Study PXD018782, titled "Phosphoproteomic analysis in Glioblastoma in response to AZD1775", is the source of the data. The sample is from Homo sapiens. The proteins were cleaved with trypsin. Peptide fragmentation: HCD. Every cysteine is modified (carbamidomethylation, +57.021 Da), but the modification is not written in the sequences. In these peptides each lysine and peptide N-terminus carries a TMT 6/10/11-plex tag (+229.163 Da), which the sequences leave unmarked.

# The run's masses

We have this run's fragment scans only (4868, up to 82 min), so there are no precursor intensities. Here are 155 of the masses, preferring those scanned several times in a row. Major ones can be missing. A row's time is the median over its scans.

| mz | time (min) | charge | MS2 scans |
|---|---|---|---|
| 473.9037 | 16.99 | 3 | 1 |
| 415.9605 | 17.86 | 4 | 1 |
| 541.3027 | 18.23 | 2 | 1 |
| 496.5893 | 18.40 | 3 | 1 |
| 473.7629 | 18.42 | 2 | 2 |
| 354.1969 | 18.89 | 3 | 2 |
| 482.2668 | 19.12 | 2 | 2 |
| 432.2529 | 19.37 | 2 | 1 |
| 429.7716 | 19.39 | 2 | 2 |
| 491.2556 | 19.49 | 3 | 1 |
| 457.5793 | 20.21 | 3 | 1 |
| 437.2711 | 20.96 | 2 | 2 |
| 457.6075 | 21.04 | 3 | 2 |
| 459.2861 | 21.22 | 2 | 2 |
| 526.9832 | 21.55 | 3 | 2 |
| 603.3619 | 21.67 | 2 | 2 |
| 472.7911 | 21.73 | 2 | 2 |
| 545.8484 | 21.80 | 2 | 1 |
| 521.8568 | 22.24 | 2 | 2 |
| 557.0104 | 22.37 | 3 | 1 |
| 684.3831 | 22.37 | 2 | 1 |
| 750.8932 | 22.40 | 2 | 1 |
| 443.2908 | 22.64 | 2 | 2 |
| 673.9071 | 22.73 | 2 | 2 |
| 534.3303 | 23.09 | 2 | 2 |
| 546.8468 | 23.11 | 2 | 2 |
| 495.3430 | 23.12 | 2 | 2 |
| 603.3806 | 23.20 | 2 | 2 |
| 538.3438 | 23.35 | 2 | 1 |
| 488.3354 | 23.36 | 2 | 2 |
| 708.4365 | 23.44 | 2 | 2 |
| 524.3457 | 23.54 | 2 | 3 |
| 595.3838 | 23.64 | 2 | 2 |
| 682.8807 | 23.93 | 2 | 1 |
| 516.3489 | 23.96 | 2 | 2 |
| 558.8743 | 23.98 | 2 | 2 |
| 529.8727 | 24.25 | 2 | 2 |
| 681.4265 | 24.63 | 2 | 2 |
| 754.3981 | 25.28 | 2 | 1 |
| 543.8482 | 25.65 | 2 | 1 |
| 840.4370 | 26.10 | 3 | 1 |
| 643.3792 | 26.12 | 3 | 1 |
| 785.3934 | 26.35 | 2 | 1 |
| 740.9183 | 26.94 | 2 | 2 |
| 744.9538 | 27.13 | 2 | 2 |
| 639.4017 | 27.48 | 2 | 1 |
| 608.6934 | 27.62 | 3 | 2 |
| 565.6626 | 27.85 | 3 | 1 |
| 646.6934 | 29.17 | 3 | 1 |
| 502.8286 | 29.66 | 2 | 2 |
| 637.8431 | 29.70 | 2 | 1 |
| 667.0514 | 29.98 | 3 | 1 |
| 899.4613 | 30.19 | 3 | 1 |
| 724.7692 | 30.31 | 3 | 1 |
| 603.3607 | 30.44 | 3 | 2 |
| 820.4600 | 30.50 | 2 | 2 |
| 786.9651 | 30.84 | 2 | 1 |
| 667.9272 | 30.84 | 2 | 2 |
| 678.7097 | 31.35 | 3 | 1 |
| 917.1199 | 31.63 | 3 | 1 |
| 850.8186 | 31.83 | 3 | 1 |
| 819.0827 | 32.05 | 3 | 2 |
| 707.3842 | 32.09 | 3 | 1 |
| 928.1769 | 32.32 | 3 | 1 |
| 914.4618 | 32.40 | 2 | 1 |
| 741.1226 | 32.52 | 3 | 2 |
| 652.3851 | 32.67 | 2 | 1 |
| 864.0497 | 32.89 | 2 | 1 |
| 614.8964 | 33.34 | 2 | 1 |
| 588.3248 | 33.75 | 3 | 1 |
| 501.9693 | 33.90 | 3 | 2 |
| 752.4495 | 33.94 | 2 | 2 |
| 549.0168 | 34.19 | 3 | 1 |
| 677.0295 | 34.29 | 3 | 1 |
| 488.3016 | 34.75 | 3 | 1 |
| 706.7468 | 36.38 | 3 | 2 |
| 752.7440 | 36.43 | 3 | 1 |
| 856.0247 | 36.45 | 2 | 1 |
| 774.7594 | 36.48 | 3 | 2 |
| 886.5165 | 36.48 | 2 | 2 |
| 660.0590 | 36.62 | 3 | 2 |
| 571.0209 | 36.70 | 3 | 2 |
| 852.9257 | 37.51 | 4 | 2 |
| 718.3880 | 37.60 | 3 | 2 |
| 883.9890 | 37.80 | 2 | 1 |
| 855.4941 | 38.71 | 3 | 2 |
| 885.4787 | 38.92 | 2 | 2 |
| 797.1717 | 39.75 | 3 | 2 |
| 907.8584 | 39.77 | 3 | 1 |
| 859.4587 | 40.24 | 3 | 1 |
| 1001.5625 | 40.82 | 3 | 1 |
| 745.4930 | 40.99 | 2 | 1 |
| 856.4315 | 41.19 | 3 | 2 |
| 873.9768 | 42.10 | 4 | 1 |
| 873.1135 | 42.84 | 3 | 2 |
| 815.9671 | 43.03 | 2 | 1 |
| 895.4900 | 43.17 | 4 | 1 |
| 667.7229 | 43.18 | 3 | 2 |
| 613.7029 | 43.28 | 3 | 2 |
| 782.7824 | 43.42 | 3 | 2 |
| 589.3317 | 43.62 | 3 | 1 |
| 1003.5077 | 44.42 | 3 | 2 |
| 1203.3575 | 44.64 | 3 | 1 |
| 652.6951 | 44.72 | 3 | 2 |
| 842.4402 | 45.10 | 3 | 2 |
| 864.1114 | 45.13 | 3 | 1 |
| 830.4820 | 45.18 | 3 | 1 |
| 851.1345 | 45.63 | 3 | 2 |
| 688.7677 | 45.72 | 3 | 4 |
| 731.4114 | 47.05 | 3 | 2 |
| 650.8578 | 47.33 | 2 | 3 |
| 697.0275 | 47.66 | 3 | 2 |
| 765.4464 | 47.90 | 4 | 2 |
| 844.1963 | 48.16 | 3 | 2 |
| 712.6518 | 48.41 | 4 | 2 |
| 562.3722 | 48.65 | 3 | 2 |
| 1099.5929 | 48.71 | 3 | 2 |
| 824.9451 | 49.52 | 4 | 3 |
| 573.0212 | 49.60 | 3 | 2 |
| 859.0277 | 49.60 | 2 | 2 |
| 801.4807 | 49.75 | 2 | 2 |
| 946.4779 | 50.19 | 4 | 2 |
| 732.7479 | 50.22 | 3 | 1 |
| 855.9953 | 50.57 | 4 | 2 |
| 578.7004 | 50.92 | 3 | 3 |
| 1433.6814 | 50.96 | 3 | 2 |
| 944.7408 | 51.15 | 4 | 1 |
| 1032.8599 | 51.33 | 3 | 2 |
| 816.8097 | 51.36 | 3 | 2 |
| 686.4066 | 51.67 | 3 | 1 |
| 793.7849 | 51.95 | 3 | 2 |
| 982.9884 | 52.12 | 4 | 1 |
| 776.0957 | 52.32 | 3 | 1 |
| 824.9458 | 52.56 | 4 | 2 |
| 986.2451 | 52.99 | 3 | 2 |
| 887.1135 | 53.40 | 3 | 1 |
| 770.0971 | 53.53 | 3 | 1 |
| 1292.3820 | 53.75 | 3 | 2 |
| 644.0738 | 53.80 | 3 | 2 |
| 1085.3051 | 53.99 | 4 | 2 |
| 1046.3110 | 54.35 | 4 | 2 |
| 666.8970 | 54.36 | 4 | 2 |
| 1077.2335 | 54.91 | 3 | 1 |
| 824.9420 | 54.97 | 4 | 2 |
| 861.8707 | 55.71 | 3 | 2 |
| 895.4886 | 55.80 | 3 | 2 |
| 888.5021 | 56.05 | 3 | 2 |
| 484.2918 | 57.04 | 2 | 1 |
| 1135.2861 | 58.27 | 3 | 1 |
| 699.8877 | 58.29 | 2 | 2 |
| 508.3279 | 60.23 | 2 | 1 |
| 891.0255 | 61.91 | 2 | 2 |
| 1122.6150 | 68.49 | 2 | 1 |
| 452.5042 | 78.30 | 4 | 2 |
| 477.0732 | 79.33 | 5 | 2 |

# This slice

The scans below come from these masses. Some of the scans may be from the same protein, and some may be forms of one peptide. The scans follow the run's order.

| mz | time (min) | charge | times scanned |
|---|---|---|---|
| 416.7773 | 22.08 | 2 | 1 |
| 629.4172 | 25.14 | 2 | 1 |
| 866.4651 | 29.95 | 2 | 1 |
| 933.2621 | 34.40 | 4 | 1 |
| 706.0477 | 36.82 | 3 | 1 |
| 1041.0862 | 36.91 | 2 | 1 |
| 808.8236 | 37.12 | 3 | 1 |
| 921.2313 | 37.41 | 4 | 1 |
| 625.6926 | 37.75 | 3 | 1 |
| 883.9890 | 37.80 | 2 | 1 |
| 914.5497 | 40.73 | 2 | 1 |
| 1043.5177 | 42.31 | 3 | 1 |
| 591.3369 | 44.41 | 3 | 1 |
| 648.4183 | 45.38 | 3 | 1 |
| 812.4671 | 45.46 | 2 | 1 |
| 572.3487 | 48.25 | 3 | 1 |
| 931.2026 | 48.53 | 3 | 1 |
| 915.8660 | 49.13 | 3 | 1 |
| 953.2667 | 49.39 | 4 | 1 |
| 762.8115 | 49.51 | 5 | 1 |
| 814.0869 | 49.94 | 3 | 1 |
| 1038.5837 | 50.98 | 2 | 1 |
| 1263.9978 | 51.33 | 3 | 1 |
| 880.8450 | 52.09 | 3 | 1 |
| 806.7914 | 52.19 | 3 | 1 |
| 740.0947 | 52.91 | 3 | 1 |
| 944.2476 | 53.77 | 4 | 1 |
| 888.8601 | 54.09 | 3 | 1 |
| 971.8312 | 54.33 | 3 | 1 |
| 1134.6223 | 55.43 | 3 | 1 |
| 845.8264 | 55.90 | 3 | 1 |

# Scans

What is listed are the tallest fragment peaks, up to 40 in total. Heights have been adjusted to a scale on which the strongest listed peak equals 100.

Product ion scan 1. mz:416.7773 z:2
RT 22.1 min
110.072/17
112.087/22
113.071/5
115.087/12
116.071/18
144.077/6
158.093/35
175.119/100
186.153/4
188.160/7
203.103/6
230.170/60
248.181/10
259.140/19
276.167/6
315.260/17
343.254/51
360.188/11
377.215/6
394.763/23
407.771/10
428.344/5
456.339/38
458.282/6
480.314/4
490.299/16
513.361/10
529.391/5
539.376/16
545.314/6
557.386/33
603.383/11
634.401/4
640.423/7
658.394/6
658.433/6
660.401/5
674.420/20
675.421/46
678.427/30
Ion assignments: no assignments
Proposed sequence: unknown

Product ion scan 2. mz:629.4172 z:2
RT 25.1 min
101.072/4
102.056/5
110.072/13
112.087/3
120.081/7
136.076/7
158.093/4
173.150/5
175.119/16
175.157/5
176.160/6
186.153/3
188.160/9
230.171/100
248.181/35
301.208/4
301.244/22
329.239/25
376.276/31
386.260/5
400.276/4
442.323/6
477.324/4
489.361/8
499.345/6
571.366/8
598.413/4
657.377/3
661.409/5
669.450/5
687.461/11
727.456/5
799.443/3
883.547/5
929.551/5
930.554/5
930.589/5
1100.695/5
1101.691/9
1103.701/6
Ion assignments:
376.276: y1
489.361: y2
687.461: y4
329.239: b1
442.323: b2
571.366: b3
669.450: y4-H2O
301.244: a1
102.056: immonium E
230.171: whole tag
Proposed sequence: VLEPTLK - medium or VELTPLK - very low
Protein: Vitamin D-binding protein (GC, P02774), if the peptide is right

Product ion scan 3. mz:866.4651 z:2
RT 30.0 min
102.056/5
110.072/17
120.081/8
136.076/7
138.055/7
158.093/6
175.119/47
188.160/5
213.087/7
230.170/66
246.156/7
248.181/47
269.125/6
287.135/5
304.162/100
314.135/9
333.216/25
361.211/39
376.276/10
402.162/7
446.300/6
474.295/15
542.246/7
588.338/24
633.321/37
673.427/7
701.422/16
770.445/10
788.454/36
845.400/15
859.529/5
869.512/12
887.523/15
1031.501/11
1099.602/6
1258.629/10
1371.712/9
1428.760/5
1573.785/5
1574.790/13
Ion assignments:
175.119: y1
304.162: y2
633.321: y5
845.400: y7
1031.501: y9
1258.629: y11
1371.712: y12
361.211: b1
474.295: b2
588.338: b3
701.422: b4
788.454: b5
887.523: b6
1099.602: b8
1428.760: b11
158.093: y1-NH3
287.135: y2-NH3
402.162: y3-NH3
770.445: b5-H2O
869.512: b6-H2O
333.216: a1
446.300: a2
673.427: a4
859.529: a6
213.087: int PD
314.135: int PDT
542.246: int PDTID
102.056: immonium E
230.170: whole tag
Proposed sequence: MINLSVPDTIDER - high
Protein: Plastin-2 (LCP1, P13796) (or a close relative)

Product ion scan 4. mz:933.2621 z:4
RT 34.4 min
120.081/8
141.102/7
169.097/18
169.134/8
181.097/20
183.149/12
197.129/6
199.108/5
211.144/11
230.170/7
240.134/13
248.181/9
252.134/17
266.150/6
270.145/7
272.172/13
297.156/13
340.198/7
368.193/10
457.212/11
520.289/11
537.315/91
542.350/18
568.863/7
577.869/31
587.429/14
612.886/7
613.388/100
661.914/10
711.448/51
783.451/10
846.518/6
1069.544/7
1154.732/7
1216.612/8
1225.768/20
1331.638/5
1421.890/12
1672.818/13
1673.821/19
Ion assignments:
272.172: y2
537.315: y5
783.451: y7
1069.544: y10
1216.612: y11
1331.638: y12
1672.818: y15
587.429: b1
542.350: b7 2+
1154.732: b8
577.869: b8 2+
1225.768: b9
613.388: b9 2+
661.914: b10 2+
1421.890: b11
711.448: b11 2+
520.289: y5-NH3
568.863: b8-H2O 2+
141.102: int PA-CO
169.097: int PA
169.134: int PV-CO
181.097: int PT-H2O
183.149: int PL-CO
197.129: int PV
199.108: int PT
211.144: int PL
240.134: int PAA
252.134: int PTA-H2O
266.150: int PPA
270.145: int PTA
297.156: int PAAG
368.193: int PAAGA
457.212: int PLMD
120.081: immonium F
230.170: whole tag
1673.821: y15 isotope
Proposed sequence: KPAAGLSAAPVPTAPAAGAPLMDFGNDFVPPAPR - fairly high
Protein: Isoform B of Reticulon-4 (RTN4, Q9NQC3-2) (or a close relative)

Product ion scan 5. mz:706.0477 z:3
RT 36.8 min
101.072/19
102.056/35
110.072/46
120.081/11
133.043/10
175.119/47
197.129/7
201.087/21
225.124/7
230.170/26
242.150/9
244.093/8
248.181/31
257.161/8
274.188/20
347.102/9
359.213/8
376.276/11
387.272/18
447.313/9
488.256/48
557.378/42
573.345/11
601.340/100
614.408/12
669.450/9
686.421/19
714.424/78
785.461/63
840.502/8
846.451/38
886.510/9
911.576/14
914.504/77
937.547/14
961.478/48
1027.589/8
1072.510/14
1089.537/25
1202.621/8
Ion assignments:
175.119: y1
274.188: y2
387.272: y3
557.378: y5
686.421: y6
846.451: y7
961.478: y8
1089.537: y9
1202.621: y10
359.213: b1
488.256: b2
601.340: b3
714.424: b4
785.461: b5
914.504: b6
1027.589: b7
257.161: y2-NH3
1072.510: y9-NH3
573.345: a3
886.510: a6
201.087: int AE
242.150: int LQ
244.093: int QD
347.102: int CEG
101.072: immonium Q
102.056: immonium E
133.043: immonium C(cam)
230.170: whole tag
Proposed sequence: EELIAELQDCEGLIVR - high
Protein: D-3-phosphoglycerate dehydrogenase (PHGDH, O43175)

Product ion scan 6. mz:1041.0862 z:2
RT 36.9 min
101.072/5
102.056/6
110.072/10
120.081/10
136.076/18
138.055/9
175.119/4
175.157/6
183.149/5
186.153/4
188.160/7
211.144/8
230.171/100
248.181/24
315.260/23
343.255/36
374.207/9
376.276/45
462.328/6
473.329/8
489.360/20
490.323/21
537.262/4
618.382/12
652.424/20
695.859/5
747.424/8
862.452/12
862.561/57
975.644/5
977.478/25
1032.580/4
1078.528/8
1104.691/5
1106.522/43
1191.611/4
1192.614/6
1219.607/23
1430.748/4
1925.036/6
Ion assignments:
376.276: y1
489.360: y2
652.424: y3
862.561: y5
975.644: y6
1104.691: y7
343.255: b1
490.323: b2
618.382: b3
747.424: b4
862.452: b5
977.478: b6
1106.522: b7
1219.607: b8
315.260: a1
462.328: a2
1078.528: a7
1191.611: a8
183.149: int IP-CO
211.144: int IP
374.207: int PLY
101.072: immonium Q
102.056: immonium E
120.081: immonium F
136.076: immonium Y
230.171: whole tag
1192.614: a8 isotope
Proposed sequence: LFQEDDEIPLYLK - high
Protein: Cytochrome c oxidase subunit 7A2, mitochondrial (COX7A2, P14406)

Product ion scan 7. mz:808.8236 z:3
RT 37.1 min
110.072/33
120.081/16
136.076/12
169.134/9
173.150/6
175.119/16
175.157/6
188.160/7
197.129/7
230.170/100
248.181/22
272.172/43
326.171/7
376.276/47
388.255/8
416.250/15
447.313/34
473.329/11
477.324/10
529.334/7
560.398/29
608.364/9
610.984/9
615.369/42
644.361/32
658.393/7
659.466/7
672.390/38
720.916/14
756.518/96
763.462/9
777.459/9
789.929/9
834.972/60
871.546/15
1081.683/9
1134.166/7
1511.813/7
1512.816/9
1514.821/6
Ion assignments:
376.276: y1
447.313: y2
560.398: y3
659.466: y4
756.518: y5
871.546: y6
1081.683: y8
416.250: b1
529.334: b2
644.361: b3
615.369: b6 2+
672.390: b7 2+
720.916: b8 2+
777.459: b9 2+
834.972: b10 2+
388.255: a1
169.134: int PV-CO
197.129: int PV
326.171: int PLD
230.170: whole tag
Proposed sequence: WLDLKDNPLDPVLAK - high
Protein: Leucine-rich repeat-containing protein 59 (LRRC59, Q96AG4)

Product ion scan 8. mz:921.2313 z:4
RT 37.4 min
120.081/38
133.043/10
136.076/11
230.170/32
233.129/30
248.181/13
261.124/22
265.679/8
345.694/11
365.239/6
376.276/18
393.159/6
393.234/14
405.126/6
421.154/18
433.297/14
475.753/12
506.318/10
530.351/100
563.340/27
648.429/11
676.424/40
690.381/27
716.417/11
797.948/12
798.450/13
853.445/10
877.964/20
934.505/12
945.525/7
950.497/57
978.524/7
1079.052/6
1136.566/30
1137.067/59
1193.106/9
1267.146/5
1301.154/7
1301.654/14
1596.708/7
Ion assignments:
376.276: y1
433.297: y2
530.351: y3
265.679: y3 2+
690.381: y4
345.694: y4 2+
853.445: y5
950.497: y6
475.753: y6 2+
393.234: b1
506.318: b2
563.340: b3
676.424: b4
945.525: b7
716.417: b9 2+
797.948: b10 2+
877.964: b11 2+
934.505: b12 2+
1079.052: b15 2+
1136.566: b16 2+
1193.106: b17 2+
1301.154: b19-H2O 2+
1301.654: b19-NH3 2+
365.239: a1
648.429: a4
233.129: int PY-CO
261.124: int PY
405.126: int SSDD
421.154: int PYC
120.081: immonium F
133.043: immonium C(cam)
136.076: immonium Y
230.170: whole tag
798.450: b10 2+ isotope
1137.067: b16 2+ isotope
Proposed sequence: YLGIPGDKEYCISSDDLFSLPYCPGK - high
Protein: Thioredoxin reductase 1, cytoplasmic (TXNRD1, Q16881)

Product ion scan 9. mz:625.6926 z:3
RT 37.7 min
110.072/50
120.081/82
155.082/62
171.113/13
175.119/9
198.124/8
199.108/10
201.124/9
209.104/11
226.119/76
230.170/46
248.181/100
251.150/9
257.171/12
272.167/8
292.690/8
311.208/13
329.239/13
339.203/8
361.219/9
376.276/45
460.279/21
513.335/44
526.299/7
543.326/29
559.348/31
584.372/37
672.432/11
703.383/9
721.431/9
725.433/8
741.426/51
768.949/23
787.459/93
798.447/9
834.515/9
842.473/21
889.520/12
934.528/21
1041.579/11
Ion assignments:
175.119: y1
543.326: y5
272.167: y5 2+
741.426: y7
842.473: y8
329.239: b1
460.279: b2
559.348: b3
672.432: b4
787.459: b5
934.528: b6
526.299: y5-NH3
120.081: immonium F
230.170: whole tag
Proposed sequence: VMVLDFVTPTPLGTR - high
Protein: Thioredoxin reductase 1, cytoplasmic (TXNRD1, Q16881)

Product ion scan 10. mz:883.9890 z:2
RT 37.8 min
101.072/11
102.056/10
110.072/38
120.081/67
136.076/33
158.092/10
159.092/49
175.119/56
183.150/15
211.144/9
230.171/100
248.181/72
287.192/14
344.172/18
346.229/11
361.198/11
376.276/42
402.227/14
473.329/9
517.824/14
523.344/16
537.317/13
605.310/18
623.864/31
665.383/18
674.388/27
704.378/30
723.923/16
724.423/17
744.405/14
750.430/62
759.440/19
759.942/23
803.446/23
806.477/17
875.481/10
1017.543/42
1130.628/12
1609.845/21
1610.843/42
Ion assignments:
175.119: y1
361.198: y2
750.430: y5
287.192: b1
605.310: b5
704.378: b6
803.446: b7
1017.543: b9
1130.628: b10
158.092: y1-NH3
344.172: y2-NH3
346.229: a2
875.481: parent-NH3 2+
136.076: immonium Y
159.092: immonium W
230.171: whole tag
Proposed sequence: GSSGSVVVDLLYWR - high
Protein: Isoform B of Reticulon-4 (RTN4, Q9NQC3-2)

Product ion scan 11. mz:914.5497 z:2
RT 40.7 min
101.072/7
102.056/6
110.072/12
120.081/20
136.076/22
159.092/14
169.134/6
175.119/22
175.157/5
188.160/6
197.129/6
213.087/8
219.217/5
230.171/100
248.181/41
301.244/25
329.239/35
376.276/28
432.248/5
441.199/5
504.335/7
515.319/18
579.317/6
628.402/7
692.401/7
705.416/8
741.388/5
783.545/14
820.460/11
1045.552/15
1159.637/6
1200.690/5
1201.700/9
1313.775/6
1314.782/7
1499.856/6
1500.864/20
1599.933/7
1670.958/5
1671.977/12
Ion assignments:
175.119: y1
783.545: y7
1200.690: y11
1313.775: y12
1499.856: y13
329.239: b1
515.319: b2
628.402: b3
1045.552: b7
301.244: a1
159.092: immonium W
230.171: whole tag
1314.782: y12 isotope
Proposed sequence: VWINTSDIILVGLR - fairly high
Protein: Eukaryotic translation initiation factor 1A, Y-chromosomal (EIF1AY, O14602) (or a close relative)

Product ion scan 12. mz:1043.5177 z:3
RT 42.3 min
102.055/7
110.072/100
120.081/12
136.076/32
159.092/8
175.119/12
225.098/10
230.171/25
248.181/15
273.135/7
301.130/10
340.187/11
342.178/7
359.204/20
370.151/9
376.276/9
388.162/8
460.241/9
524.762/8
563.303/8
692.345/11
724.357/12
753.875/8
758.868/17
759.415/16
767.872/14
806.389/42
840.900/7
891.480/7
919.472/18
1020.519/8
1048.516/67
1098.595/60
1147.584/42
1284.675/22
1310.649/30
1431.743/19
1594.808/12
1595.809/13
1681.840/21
Ion assignments:
175.119: y1
359.204: y3
759.415: y6
1098.595: y9
1284.675: y10
1431.743: y11
1594.808: y12
1681.840: y13
563.303: b3
692.345: b4
806.389: b5
919.472: b6
1048.516: b7
1147.584: b8
1310.649: b9
724.357: b10 2+
767.872: b11 2+
342.178: y3-NH3
758.868: b11-H2O 2+
840.900: b12-NH3 2+
891.480: a6
1020.519: a7
225.098: int HS
273.135: int YH-CO
301.130: int YH
340.187: int PLE
370.151: int YHS-H2O
388.162: int YHS
102.055: immonium E
110.072: immonium H
120.081: immonium F
136.076: immonium Y
159.092: immonium W
230.171: whole tag
1595.809: y12 isotope
Proposed sequence: FGEENIEVYHSYFWPLEWTIPSR - high
Protein: Thioredoxin reductase 1, cytoplasmic (TXNRD1, Q16881)

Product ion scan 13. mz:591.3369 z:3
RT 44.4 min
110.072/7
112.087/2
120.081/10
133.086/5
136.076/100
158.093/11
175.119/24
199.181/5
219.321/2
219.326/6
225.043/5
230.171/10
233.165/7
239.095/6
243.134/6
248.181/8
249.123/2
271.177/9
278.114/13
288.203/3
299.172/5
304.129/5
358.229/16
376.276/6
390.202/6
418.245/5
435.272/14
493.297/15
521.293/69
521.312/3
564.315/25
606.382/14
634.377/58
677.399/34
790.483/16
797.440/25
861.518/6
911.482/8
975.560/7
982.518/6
Ion assignments:
175.119: y1
288.203: y2
435.272: y3
564.315: y4
677.399: y5
790.483: y6
861.518: y7
975.560: y8
358.229: b2
521.293: b3
634.377: b4
797.440: b5
911.482: b6
982.518: b7
158.093: y1-NH3
271.177: y2-NH3
418.245: y3-NH3
493.297: a3
606.382: a4
243.134: int IE
278.114: int YN
299.172: int NAL
390.202: int IEF
112.087: immonium R-NH3
120.081: immonium F
136.076: immonium Y
230.171: whole tag
Proposed sequence: GAYIYNALIEFIR - high
Protein: Threonine--tRNA ligase 1, cytoplasmic (TARS1, P26639)

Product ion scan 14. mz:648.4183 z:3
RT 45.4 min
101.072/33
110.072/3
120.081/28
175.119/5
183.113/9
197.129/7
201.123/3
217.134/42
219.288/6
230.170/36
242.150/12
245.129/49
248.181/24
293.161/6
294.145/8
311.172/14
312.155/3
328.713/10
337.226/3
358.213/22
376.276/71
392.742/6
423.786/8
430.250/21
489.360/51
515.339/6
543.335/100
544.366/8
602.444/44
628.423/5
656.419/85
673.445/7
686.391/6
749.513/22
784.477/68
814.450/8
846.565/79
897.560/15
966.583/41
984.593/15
Ion assignments:
376.276: y1
489.360: y2
602.444: y3
749.513: y4
846.565: y5
423.786: y5 2+
430.250: b2
543.335: b3
656.419: b4
784.477: b5
897.560: b6
984.593: b7
966.583: b7-H2O
515.339: a3
628.423: a4
183.113: int IS-H2O
201.123: int IS
217.134: int PF-CO
242.150: int LQ
245.129: int PF
358.213: int IPF
101.072: immonium Q
120.081: immonium F
230.170: whole tag
Proposed sequence: EALLQISIPFLLK - high
Protein: Protein Niban 2 (NIBAN2, Q96TA1)

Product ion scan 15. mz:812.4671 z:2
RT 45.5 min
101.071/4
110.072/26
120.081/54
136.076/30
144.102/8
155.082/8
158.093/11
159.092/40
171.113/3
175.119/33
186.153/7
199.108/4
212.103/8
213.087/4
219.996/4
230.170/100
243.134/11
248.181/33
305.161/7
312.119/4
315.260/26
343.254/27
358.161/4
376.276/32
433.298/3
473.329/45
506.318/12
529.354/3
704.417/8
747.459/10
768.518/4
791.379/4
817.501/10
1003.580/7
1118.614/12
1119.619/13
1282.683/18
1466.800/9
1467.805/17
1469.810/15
Ion assignments:
175.119: y1
1118.614: y8
343.254: b1
506.318: b2
704.417: b4
817.501: b5
1003.580: b6
158.093: y1-NH3
305.161: y2-NH3
315.260: a1
171.113: int PT-CO
199.108: int PT
120.081: immonium F
136.076: immonium Y
159.092: immonium W
230.170: whole tag
1119.619: y8 isotope
Proposed sequence: IYPTIWWLFR - high
Protein: Glucose-6-phosphate 1-dehydrogenase (G6PD, P11413)

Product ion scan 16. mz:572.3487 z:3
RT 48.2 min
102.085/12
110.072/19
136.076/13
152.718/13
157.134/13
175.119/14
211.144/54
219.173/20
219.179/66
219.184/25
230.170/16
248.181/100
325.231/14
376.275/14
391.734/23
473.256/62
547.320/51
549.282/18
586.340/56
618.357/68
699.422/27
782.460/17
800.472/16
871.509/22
Ion assignments:
175.119: y1
547.320: y5
618.357: y6
473.256: b2
586.340: b3
699.422: b4
800.472: b5
871.509: b6
782.460: b5-H2O
230.170: whole tag
Proposed sequence: NEILTAILASLTAR - high
Protein: Alpha-ketoglutarate-dependent dioxygenase FTO (FTO, Q9C0B1)

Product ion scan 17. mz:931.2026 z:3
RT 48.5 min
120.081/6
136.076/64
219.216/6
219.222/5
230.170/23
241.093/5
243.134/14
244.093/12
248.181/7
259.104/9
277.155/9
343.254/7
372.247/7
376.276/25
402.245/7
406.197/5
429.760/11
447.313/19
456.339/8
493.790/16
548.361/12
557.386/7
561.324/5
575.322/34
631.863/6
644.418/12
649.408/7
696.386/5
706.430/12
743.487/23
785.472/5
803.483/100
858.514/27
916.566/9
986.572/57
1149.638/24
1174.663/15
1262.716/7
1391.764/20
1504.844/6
Ion assignments:
376.276: y1
447.313: y2
548.361: y3
649.408: y4
706.430: y5
803.483: y6
402.245: y6 2+
916.566: y7
1174.663: y10
343.254: b1
456.339: b2
557.386: b3
644.418: b4
743.487: b5
858.514: b6
986.572: b7
1149.638: b8
1262.716: b9
1391.764: b10
1504.844: b11
785.472: y6-H2O
493.790: y8-NH3 2+
241.093: int GNS-H2O
243.134: int LE
244.093: int DQ
259.104: int GNS
277.155: int YL
406.197: int YLE
136.076: immonium Y
230.170: whole tag
Proposed sequence: ILTSVDQYLELIGNSLPGTTAK - high
Protein: Protein Niban 2 (NIBAN2, Q96TA1)

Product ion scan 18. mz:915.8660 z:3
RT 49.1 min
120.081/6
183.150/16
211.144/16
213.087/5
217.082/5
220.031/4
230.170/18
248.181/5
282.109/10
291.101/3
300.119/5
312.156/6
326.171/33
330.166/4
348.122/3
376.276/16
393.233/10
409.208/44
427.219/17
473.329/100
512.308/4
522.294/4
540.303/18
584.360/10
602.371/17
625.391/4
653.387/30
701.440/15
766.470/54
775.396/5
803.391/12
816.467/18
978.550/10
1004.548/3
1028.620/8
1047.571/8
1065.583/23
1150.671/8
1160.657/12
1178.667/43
Ion assignments:
376.276: y1
473.329: y2
602.371: y3
701.440: y4
816.467: y5
1028.620: y7
393.233: b1
540.303: b2
653.387: b3
766.470: b4
978.550: b6
1065.583: b7
1178.667: b8
584.360: y3-H2O
522.294: b2-H2O
1047.571: b7-H2O
1160.657: b8-H2O
512.308: a2
625.391: a3
1150.671: a8
183.150: int LP-CO
211.144: int LP
213.087: int PD
217.082: int DT
282.109: int PDS-H2O
300.119: int PDS
312.156: int LDT-H2O
326.171: int LPD
330.166: int LDT
427.219: int PLDT
120.081: immonium F
230.170: whole tag
Proposed sequence: YFILPDSLPLDTLLVDVEPK - high
Protein: Small nuclear ribonucleoprotein Sm D1 (SNRPD1, P62314)

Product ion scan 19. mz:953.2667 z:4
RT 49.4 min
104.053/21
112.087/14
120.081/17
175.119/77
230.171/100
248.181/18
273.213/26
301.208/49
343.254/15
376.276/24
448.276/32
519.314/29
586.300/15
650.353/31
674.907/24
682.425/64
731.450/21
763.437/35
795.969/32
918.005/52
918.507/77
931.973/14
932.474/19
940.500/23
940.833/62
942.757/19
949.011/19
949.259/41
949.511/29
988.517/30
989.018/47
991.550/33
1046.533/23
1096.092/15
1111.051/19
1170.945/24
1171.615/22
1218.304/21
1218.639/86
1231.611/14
Ion assignments:
175.119: y1
682.425: y6
931.973: y18 2+
988.517: y19 2+
1231.611: y23 2+
940.500: y24 3+
301.208: b1
448.276: b2
519.314: b3
650.353: b4
763.437: b5
991.550: b7
674.907: b8 2+
731.450: b9 2+
795.969: b10 2+
918.005: b12 2+
1096.092: b16-H2O 2+
273.213: a1
949.011: parent-NH3 4+
104.053: immonium M
112.087: immonium R-NH3
120.081: immonium F
230.171: whole tag
918.507: b12 2+ isotope
932.474: y18 2+ isotope
940.833: y24 3+ isotope
949.259: parent-NH3 4+ isotope
949.511: parent-NH3 4+ 2nd isotope
989.018: y19 2+ isotope
Proposed sequence: AFAMIIDKLEEDISSSMTNSTAASRPPVTLR - fairly high
Protein: Poly(rC)-binding protein 2 (PCBP2, Q15366)

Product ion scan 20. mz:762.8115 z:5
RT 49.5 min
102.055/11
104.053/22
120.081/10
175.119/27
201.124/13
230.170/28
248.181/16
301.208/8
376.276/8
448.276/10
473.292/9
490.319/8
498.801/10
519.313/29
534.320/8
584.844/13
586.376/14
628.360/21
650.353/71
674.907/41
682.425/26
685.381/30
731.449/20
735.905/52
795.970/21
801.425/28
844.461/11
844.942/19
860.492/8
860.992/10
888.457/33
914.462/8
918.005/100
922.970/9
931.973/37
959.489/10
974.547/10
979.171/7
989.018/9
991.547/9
Same neutral mass as scan 19, in a different charge state and at about the same time. The peaks in common include scan 19's b7, b8 2+, b9 2+, b10 2+, b12 2+, y1, y6 and y18 2+.
Ion assignments:
175.119: y1
682.425: y6
498.801: y9 2+
534.320: y10 2+
584.844: y11 2+
628.360: y12 2+
685.381: y13 2+
735.905: y14 2+
801.425: y15 2+
844.942: y16 2+
888.457: y17 2+
931.973: y18 2+
301.208: b1
448.276: b2
519.313: b3
650.353: b4
991.547: b7
674.907: b8 2+
731.449: b9 2+
795.970: b10 2+
860.492: b11 2+
918.005: b12 2+
974.547: b13 2+
922.970: y18-H2O 2+
201.124: int IS
473.292: int DK
586.376: int IDK
102.055: immonium E
104.053: immonium M
120.081: immonium F
230.170: whole tag
860.992: b11 2+ isotope
Proposed sequence: AFAMIIDKLEEDISSSMTNSTAASRPPVTLR - high
Protein: Poly(rC)-binding protein 2 (PCBP2, Q15366)

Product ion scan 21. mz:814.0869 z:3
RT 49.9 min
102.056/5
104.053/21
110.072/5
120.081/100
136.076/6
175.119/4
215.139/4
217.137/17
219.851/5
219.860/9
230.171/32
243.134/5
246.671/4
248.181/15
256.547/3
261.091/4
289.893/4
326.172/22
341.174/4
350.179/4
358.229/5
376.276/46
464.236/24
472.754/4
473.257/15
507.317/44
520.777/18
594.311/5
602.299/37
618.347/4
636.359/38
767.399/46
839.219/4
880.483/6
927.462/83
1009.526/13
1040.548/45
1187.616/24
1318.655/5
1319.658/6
Ion assignments:
376.276: y1
507.317: y2
636.359: y3
767.399: y4
880.483: y5
1009.526: y6
358.229: b1
473.257: b2
602.299: b3
927.462: b6
1040.548: b7
1187.616: b8
1318.655: b9
618.347: y3-H2O
215.139: int IE-CO
243.134: int IE
261.091: int ME
326.172: int PID
102.056: immonium E
104.053: immonium M
120.081: immonium F
230.171: whole tag
1319.658: b9 isotope
Proposed sequence: QDEPIDLFMIEIMEMK - fairly high
Protein: T-complex protein 1 subunit zeta (CCT6A, P40227)

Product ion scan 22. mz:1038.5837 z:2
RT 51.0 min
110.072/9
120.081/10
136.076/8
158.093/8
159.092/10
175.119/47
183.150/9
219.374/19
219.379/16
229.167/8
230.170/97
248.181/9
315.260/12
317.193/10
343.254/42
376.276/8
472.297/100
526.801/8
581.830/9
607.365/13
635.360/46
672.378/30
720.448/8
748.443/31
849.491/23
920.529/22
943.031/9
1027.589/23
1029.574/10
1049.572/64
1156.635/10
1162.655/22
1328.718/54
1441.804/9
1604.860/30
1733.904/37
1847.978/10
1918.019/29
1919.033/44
Ion assignments:
175.119: y1
317.193: y3
672.378: y7
1027.589: y10
1156.635: y11
1328.718: y13
1441.804: y14
1604.860: y15
1733.904: y16
343.254: b1
472.297: b2
635.360: b3
748.443: b4
849.491: b5
920.529: b6
1049.572: b7
1162.655: b8
158.093: y1-NH3
315.260: a1
607.365: a3
720.448: a4
1029.574: parent-H2O 2+
136.076: immonium Y
230.170: whole tag
Proposed sequence: LEYLTAEILELAGNAAR - high
Protein: Histone H2A type 2-A (H2AC18, Q6FI13) (or a close relative)

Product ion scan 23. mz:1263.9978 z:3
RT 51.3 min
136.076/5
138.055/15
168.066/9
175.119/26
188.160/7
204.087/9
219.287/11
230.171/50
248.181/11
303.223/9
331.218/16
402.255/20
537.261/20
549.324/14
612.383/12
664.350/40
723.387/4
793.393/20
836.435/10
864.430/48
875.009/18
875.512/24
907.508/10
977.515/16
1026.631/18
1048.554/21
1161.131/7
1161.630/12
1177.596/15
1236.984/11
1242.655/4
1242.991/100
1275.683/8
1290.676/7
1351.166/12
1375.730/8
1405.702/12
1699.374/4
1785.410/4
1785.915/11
Ion assignments:
175.119: y1
331.218: b1
402.255: b2
549.324: b3
664.350: b4
793.393: b5
864.430: b6
977.515: b7
1048.554: b8
1177.596: b9
1290.676: b10
1405.702: b11
612.383: y5-CH4SO
1026.631: y9-CH4SO
303.223: a1
836.435: a6
1242.655: parent-CH4SO 3+
723.387: int DSYK
136.076: immonium Y
230.171: whole tag
Proposed sequence: TAFDEAIAELDTLNEDSYKDSTLIM[Oxidation]QLLR - fairly high
Protein: 14-3-3 protein theta (YWHAQ, P27348)

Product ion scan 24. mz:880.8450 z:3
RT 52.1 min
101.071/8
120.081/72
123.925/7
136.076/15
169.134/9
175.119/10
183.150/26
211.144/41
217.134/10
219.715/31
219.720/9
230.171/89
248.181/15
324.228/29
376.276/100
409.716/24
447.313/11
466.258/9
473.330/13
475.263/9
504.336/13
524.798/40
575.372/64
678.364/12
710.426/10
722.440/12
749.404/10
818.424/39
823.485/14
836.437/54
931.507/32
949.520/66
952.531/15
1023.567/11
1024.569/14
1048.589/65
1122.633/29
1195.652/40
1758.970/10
Ion assignments:
376.276: y1
504.336: y2
575.372: y3
722.440: y4
823.485: y5
952.531: y6
1023.567: y7
1122.633: y8
678.364: b4
749.404: b5
836.437: b6
949.520: b7
1048.589: b8
1195.652: b9
818.424: b6-H2O
931.507: b7-H2O
183.150: int PL-CO
211.144: int PL
324.228: int PLL
101.071: immonium Q
120.081: immonium F
136.076: immonium Y
230.171: whole tag
1024.569: y7 isotope
Proposed sequence: VYADASLVFPLLVAETFAQK - high
Protein: Deoxyhypusine synthase (DHPS, P49366)

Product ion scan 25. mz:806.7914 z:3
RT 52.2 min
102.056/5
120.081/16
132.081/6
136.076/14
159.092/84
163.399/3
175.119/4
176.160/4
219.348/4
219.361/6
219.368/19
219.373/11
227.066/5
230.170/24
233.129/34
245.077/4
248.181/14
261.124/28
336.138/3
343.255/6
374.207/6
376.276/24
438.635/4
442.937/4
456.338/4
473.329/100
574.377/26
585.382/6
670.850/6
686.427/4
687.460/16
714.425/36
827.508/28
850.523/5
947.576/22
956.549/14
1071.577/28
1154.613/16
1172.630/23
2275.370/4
Ion assignments:
376.276: y1
473.329: y2
574.377: y3
687.460: y4
850.523: y5
947.576: y6
343.255: b1
456.338: b2
585.382: b3
714.425: b4
827.508: b5
956.549: b6
1071.577: b7
1172.630: b8
1154.613: b8-H2O
686.427: a4
227.066: int ED-H2O
233.129: int PY-CO
245.077: int ED
261.124: int PY
374.207: int LPY
102.056: immonium E
136.076: immonium Y
159.092: immonium W
230.170: whole tag
Proposed sequence: LLEELEDTWLPYLTPK - high
Protein: Alpha-ketoglutarate-dependent dioxygenase FTO (FTO, Q9C0B1)

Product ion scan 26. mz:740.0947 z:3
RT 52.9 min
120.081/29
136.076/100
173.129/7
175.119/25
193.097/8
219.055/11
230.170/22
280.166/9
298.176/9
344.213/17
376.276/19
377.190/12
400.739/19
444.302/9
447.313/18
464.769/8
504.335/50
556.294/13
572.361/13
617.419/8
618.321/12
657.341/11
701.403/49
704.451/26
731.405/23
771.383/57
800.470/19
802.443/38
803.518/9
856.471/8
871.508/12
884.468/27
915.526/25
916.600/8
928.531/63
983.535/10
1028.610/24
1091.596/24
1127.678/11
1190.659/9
Ion assignments:
175.119: y1
618.321: y5
731.405: y6
802.443: y7
915.526: y8
1028.610: y9
1127.678: y10
444.302: b2
572.361: b3
701.403: b4
800.470: b5
871.508: b6
928.531: b7
1091.596: b8
1190.659: b9
136.076: immonium Y
230.170: whole tag
Proposed sequence: TIQEVAGYVLIALNTVER - high
Protein: Epidermal growth factor receptor (EGFR, P00533)

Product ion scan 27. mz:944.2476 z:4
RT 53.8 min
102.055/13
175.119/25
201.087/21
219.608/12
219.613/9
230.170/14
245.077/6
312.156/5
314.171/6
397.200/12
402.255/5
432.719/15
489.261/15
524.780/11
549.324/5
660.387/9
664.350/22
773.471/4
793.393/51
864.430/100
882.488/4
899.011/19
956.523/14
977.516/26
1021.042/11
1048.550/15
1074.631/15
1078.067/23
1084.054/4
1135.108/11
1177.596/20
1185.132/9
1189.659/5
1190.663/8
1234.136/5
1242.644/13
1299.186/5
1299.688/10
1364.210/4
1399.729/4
Compared with scan 23, the neutral mass is about 16.01 Da lighter. Shared peaks include scan 23's b3, b4, b5, b6, b7, b8, b9 and y1.
Ion assignments:
175.119: y1
660.387: y5
773.471: y6
1074.631: y9
1189.659: y10
899.011: y13 2+
956.523: y14 2+
1021.042: y15 2+
1078.067: y16 2+
1185.132: y18 2+
1242.644: y19 2+
1299.186: y20 2+
402.255: b2
549.324: b3
664.350: b4
793.393: b5
864.430: b6
977.516: b7
1048.550: b8
1177.596: b9
1234.136: y19-NH3 2+
201.087: int EA
245.077: int DE
314.171: int EAI
102.055: immonium E
230.170: whole tag
1299.688: y20 2+ isotope
Proposed sequence: TAFDEAIAELDTLNEDSYKDSTLIMQLLR - high
Protein: 14-3-3 protein theta (YWHAQ, P27348)

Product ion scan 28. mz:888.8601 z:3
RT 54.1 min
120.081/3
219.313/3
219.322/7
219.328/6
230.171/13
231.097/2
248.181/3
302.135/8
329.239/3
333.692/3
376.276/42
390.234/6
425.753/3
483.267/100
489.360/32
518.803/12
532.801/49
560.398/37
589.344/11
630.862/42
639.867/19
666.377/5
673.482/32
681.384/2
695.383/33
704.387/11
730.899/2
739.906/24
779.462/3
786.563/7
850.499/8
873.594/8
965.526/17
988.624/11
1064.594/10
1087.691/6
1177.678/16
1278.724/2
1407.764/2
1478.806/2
Ion assignments:
376.276: y1
489.360: y2
560.398: y3
673.482: y4
786.563: y5
873.594: y6
988.624: y7
1087.691: y8
329.239: b1
666.377: b4
333.692: b4 2+
779.462: b5
390.234: b5 2+
850.499: b6
425.753: b6 2+
965.526: b7
483.267: b7 2+
1064.594: b8
532.801: b8 2+
1177.678: b9
589.344: b9 2+
1278.724: b10
639.867: b10 2+
1407.764: b11
704.387: b11 2+
1478.806: b12
739.906: b12 2+
630.862: b10-H2O 2+
695.383: b11-H2O 2+
730.899: b12-H2O 2+
231.097: int TE
302.135: int TEA
230.171: whole tag
Proposed sequence: VHAELADVLTEAVVDSILAIK - high
Protein: T-complex protein 1 subunit zeta (CCT6A, P40227)

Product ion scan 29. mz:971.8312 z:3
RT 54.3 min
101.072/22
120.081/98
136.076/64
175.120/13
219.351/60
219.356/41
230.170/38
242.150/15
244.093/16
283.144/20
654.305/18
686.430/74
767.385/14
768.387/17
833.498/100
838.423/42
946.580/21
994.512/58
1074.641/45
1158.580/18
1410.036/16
Ion assignments:
175.120: y1
654.305: y5
767.385: y6
838.423: y7
994.512: y9
686.430: b4
833.498: b5
946.580: b6
1074.641: b7
242.150: int LQ
244.093: int DQ
101.072: immonium Q
120.081: immonium F
136.076: immonium Y
230.170: whole tag
Proposed sequence: ILTEFLQFYEDQYGVALFNSMR - fairly high
Protein: Protein Niban 2 (NIBAN2, Q96TA1)

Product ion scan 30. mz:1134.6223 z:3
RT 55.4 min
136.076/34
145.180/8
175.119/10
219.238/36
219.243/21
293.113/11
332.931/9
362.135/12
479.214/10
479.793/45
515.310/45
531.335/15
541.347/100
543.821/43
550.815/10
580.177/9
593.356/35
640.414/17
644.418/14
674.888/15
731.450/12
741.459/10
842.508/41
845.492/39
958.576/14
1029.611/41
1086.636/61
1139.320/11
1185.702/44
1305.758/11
Ion assignments:
175.119: y1
541.347: y5
640.414: y6
741.459: y7
842.508: y8
531.335: b3
644.418: b4
731.450: b5
845.492: b6
958.576: b7
1029.611: b8
1086.636: b9
1185.702: b10
293.113: int YE
479.214: int VYSE
136.076: immonium Y
Proposed sequence: STLLSNLAGVYSEVAAYEFTTLTTVPGVIR - fairly high
Protein: Developmentally-regulated GTP-binding protein 1 (DRG1, Q9Y295)

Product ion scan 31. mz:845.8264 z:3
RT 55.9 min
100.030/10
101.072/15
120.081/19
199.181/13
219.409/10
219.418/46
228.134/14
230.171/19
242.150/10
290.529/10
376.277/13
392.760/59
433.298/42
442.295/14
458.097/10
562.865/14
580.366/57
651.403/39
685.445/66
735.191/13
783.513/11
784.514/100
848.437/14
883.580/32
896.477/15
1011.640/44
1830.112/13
Ion assignments:
376.277: y1
433.298: y2
580.366: y3
651.403: y4
685.445: b5
784.514: b6
883.580: b7
1011.640: b8
228.134: int VQ
242.150: int QL
101.072: immonium Q
120.081: immonium F
230.171: whole tag
Proposed sequence: TLAGLVVQLLQFQEDAFGK - fairly high
Protein: SWI/SNF complex subunit SMARCC1 (SMARCC1, Q92922)

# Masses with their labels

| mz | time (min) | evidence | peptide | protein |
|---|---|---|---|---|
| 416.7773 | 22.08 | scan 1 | not assigned | - |
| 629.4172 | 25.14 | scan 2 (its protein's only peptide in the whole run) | VLEPTLK (uncertain) | GC, if the peptide is right (rests on one peptide) |
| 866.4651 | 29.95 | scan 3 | MINLSVPDTIDER | LCP1 (or a close relative) |
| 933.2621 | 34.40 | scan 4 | KPAAGLSAAPVPTAPAAGAPLMDFGNDFVPPAPR | RTN4 (or a close relative) |
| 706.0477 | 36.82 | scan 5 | EELIAELQDCEGLIVR | PHGDH |
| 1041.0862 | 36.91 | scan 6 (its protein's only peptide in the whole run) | LFQEDDEIPLYLK | COX7A2 (rests on one peptide) |
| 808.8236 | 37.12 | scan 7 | WLDLKDNPLDPVLAK | LRRC59 |
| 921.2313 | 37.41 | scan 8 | YLGIPGDKEYCISSDDLFSLPYCPGK | TXNRD1 |
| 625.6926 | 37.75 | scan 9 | VMVLDFVTPTPLGTR | TXNRD1 |
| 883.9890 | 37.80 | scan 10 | GSSGSVVVDLLYWR | RTN4 |
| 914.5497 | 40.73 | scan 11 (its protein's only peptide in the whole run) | VWINTSDIILVGLR | EIF1AY (or a close relative) (rests on one peptide) |
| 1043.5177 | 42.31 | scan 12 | FGEENIEVYHSYFWPLEWTIPSR | TXNRD1 |
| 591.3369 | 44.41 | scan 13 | GAYIYNALIEFIR | TARS1 |
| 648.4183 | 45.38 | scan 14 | EALLQISIPFLLK | NIBAN2 |
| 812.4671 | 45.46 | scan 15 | IYPTIWWLFR | G6PD |
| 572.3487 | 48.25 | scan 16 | NEILTAILASLTAR | FTO |
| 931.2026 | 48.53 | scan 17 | ILTSVDQYLELIGNSLPGTTAK | NIBAN2 |
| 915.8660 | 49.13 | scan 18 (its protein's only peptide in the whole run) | YFILPDSLPLDTLLVDVEPK | SNRPD1 (rests on one peptide) |
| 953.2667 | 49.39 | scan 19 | AFAMIIDKLEEDISSSMTNSTAASRPPVTLR | PCBP2 |
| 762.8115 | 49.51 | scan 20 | AFAMIIDKLEEDISSSMTNSTAASRPPVTLR | PCBP2 |
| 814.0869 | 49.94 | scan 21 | QDEPIDLFMIEIMEMK | CCT6A |
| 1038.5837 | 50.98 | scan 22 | LEYLTAEILELAGNAAR | H2AC18 (or a close relative) |
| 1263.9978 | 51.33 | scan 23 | TAFDEAIAELDTLNEDSYKDSTLIM[Oxidation]QLLR | YWHAQ |
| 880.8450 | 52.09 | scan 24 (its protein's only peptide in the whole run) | VYADASLVFPLLVAETFAQK | DHPS (rests on one peptide) |
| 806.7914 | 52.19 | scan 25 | LLEELEDTWLPYLTPK | FTO |
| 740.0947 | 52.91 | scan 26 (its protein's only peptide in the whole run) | TIQEVAGYVLIALNTVER | EGFR (rests on one peptide) |
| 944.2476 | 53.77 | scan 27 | TAFDEAIAELDTLNEDSYKDSTLIMQLLR | YWHAQ |
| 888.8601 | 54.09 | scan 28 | VHAELADVLTEAVVDSILAIK | CCT6A |
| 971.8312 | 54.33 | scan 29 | ILTEFLQFYEDQYGVALFNSMR | NIBAN2 |
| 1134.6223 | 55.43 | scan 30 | STLLSNLAGVYSEVAAYEFTTLTTVPGVIR | DRG1 |
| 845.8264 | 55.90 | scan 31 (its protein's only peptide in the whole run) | TLAGLVVQLLQFQEDAFGK | SMARCC1 (rests on one peptide) |

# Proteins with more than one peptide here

- Scans 4 and 10: 2 peptides of Isoform B of Reticulon-4 (RTN4, Q9NQC3-2). These scans cover residues 58-91 and 180-193 of its 373 residues. 1 of the peptides could also come from a close relative.
- Scans 8, 9 and 12: 3 peptides of Thioredoxin reductase 1, cytoplasmic (TXNRD1, Q16881). These scans cover residues 188-202, 317-342 and 544-566 of its 649 residues.
- Scans 14, 17 and 29: 3 peptides of Protein Niban 2 (NIBAN2, Q96TA1). These scans cover residues 24-45, 124-145 and 494-506 of its 746 residues.
- Scans 16 and 25: 2 peptides of Alpha-ketoglutarate-dependent dioxygenase FTO (FTO, Q9C0B1). These scans cover residues 19-34 and 432-445 of its 505 residues.
- Scans 21 and 28: 2 peptides of T-complex protein 1 subunit zeta (CCT6A, P40227). These scans cover residues 160-180 and 182-197 of its 531 residues.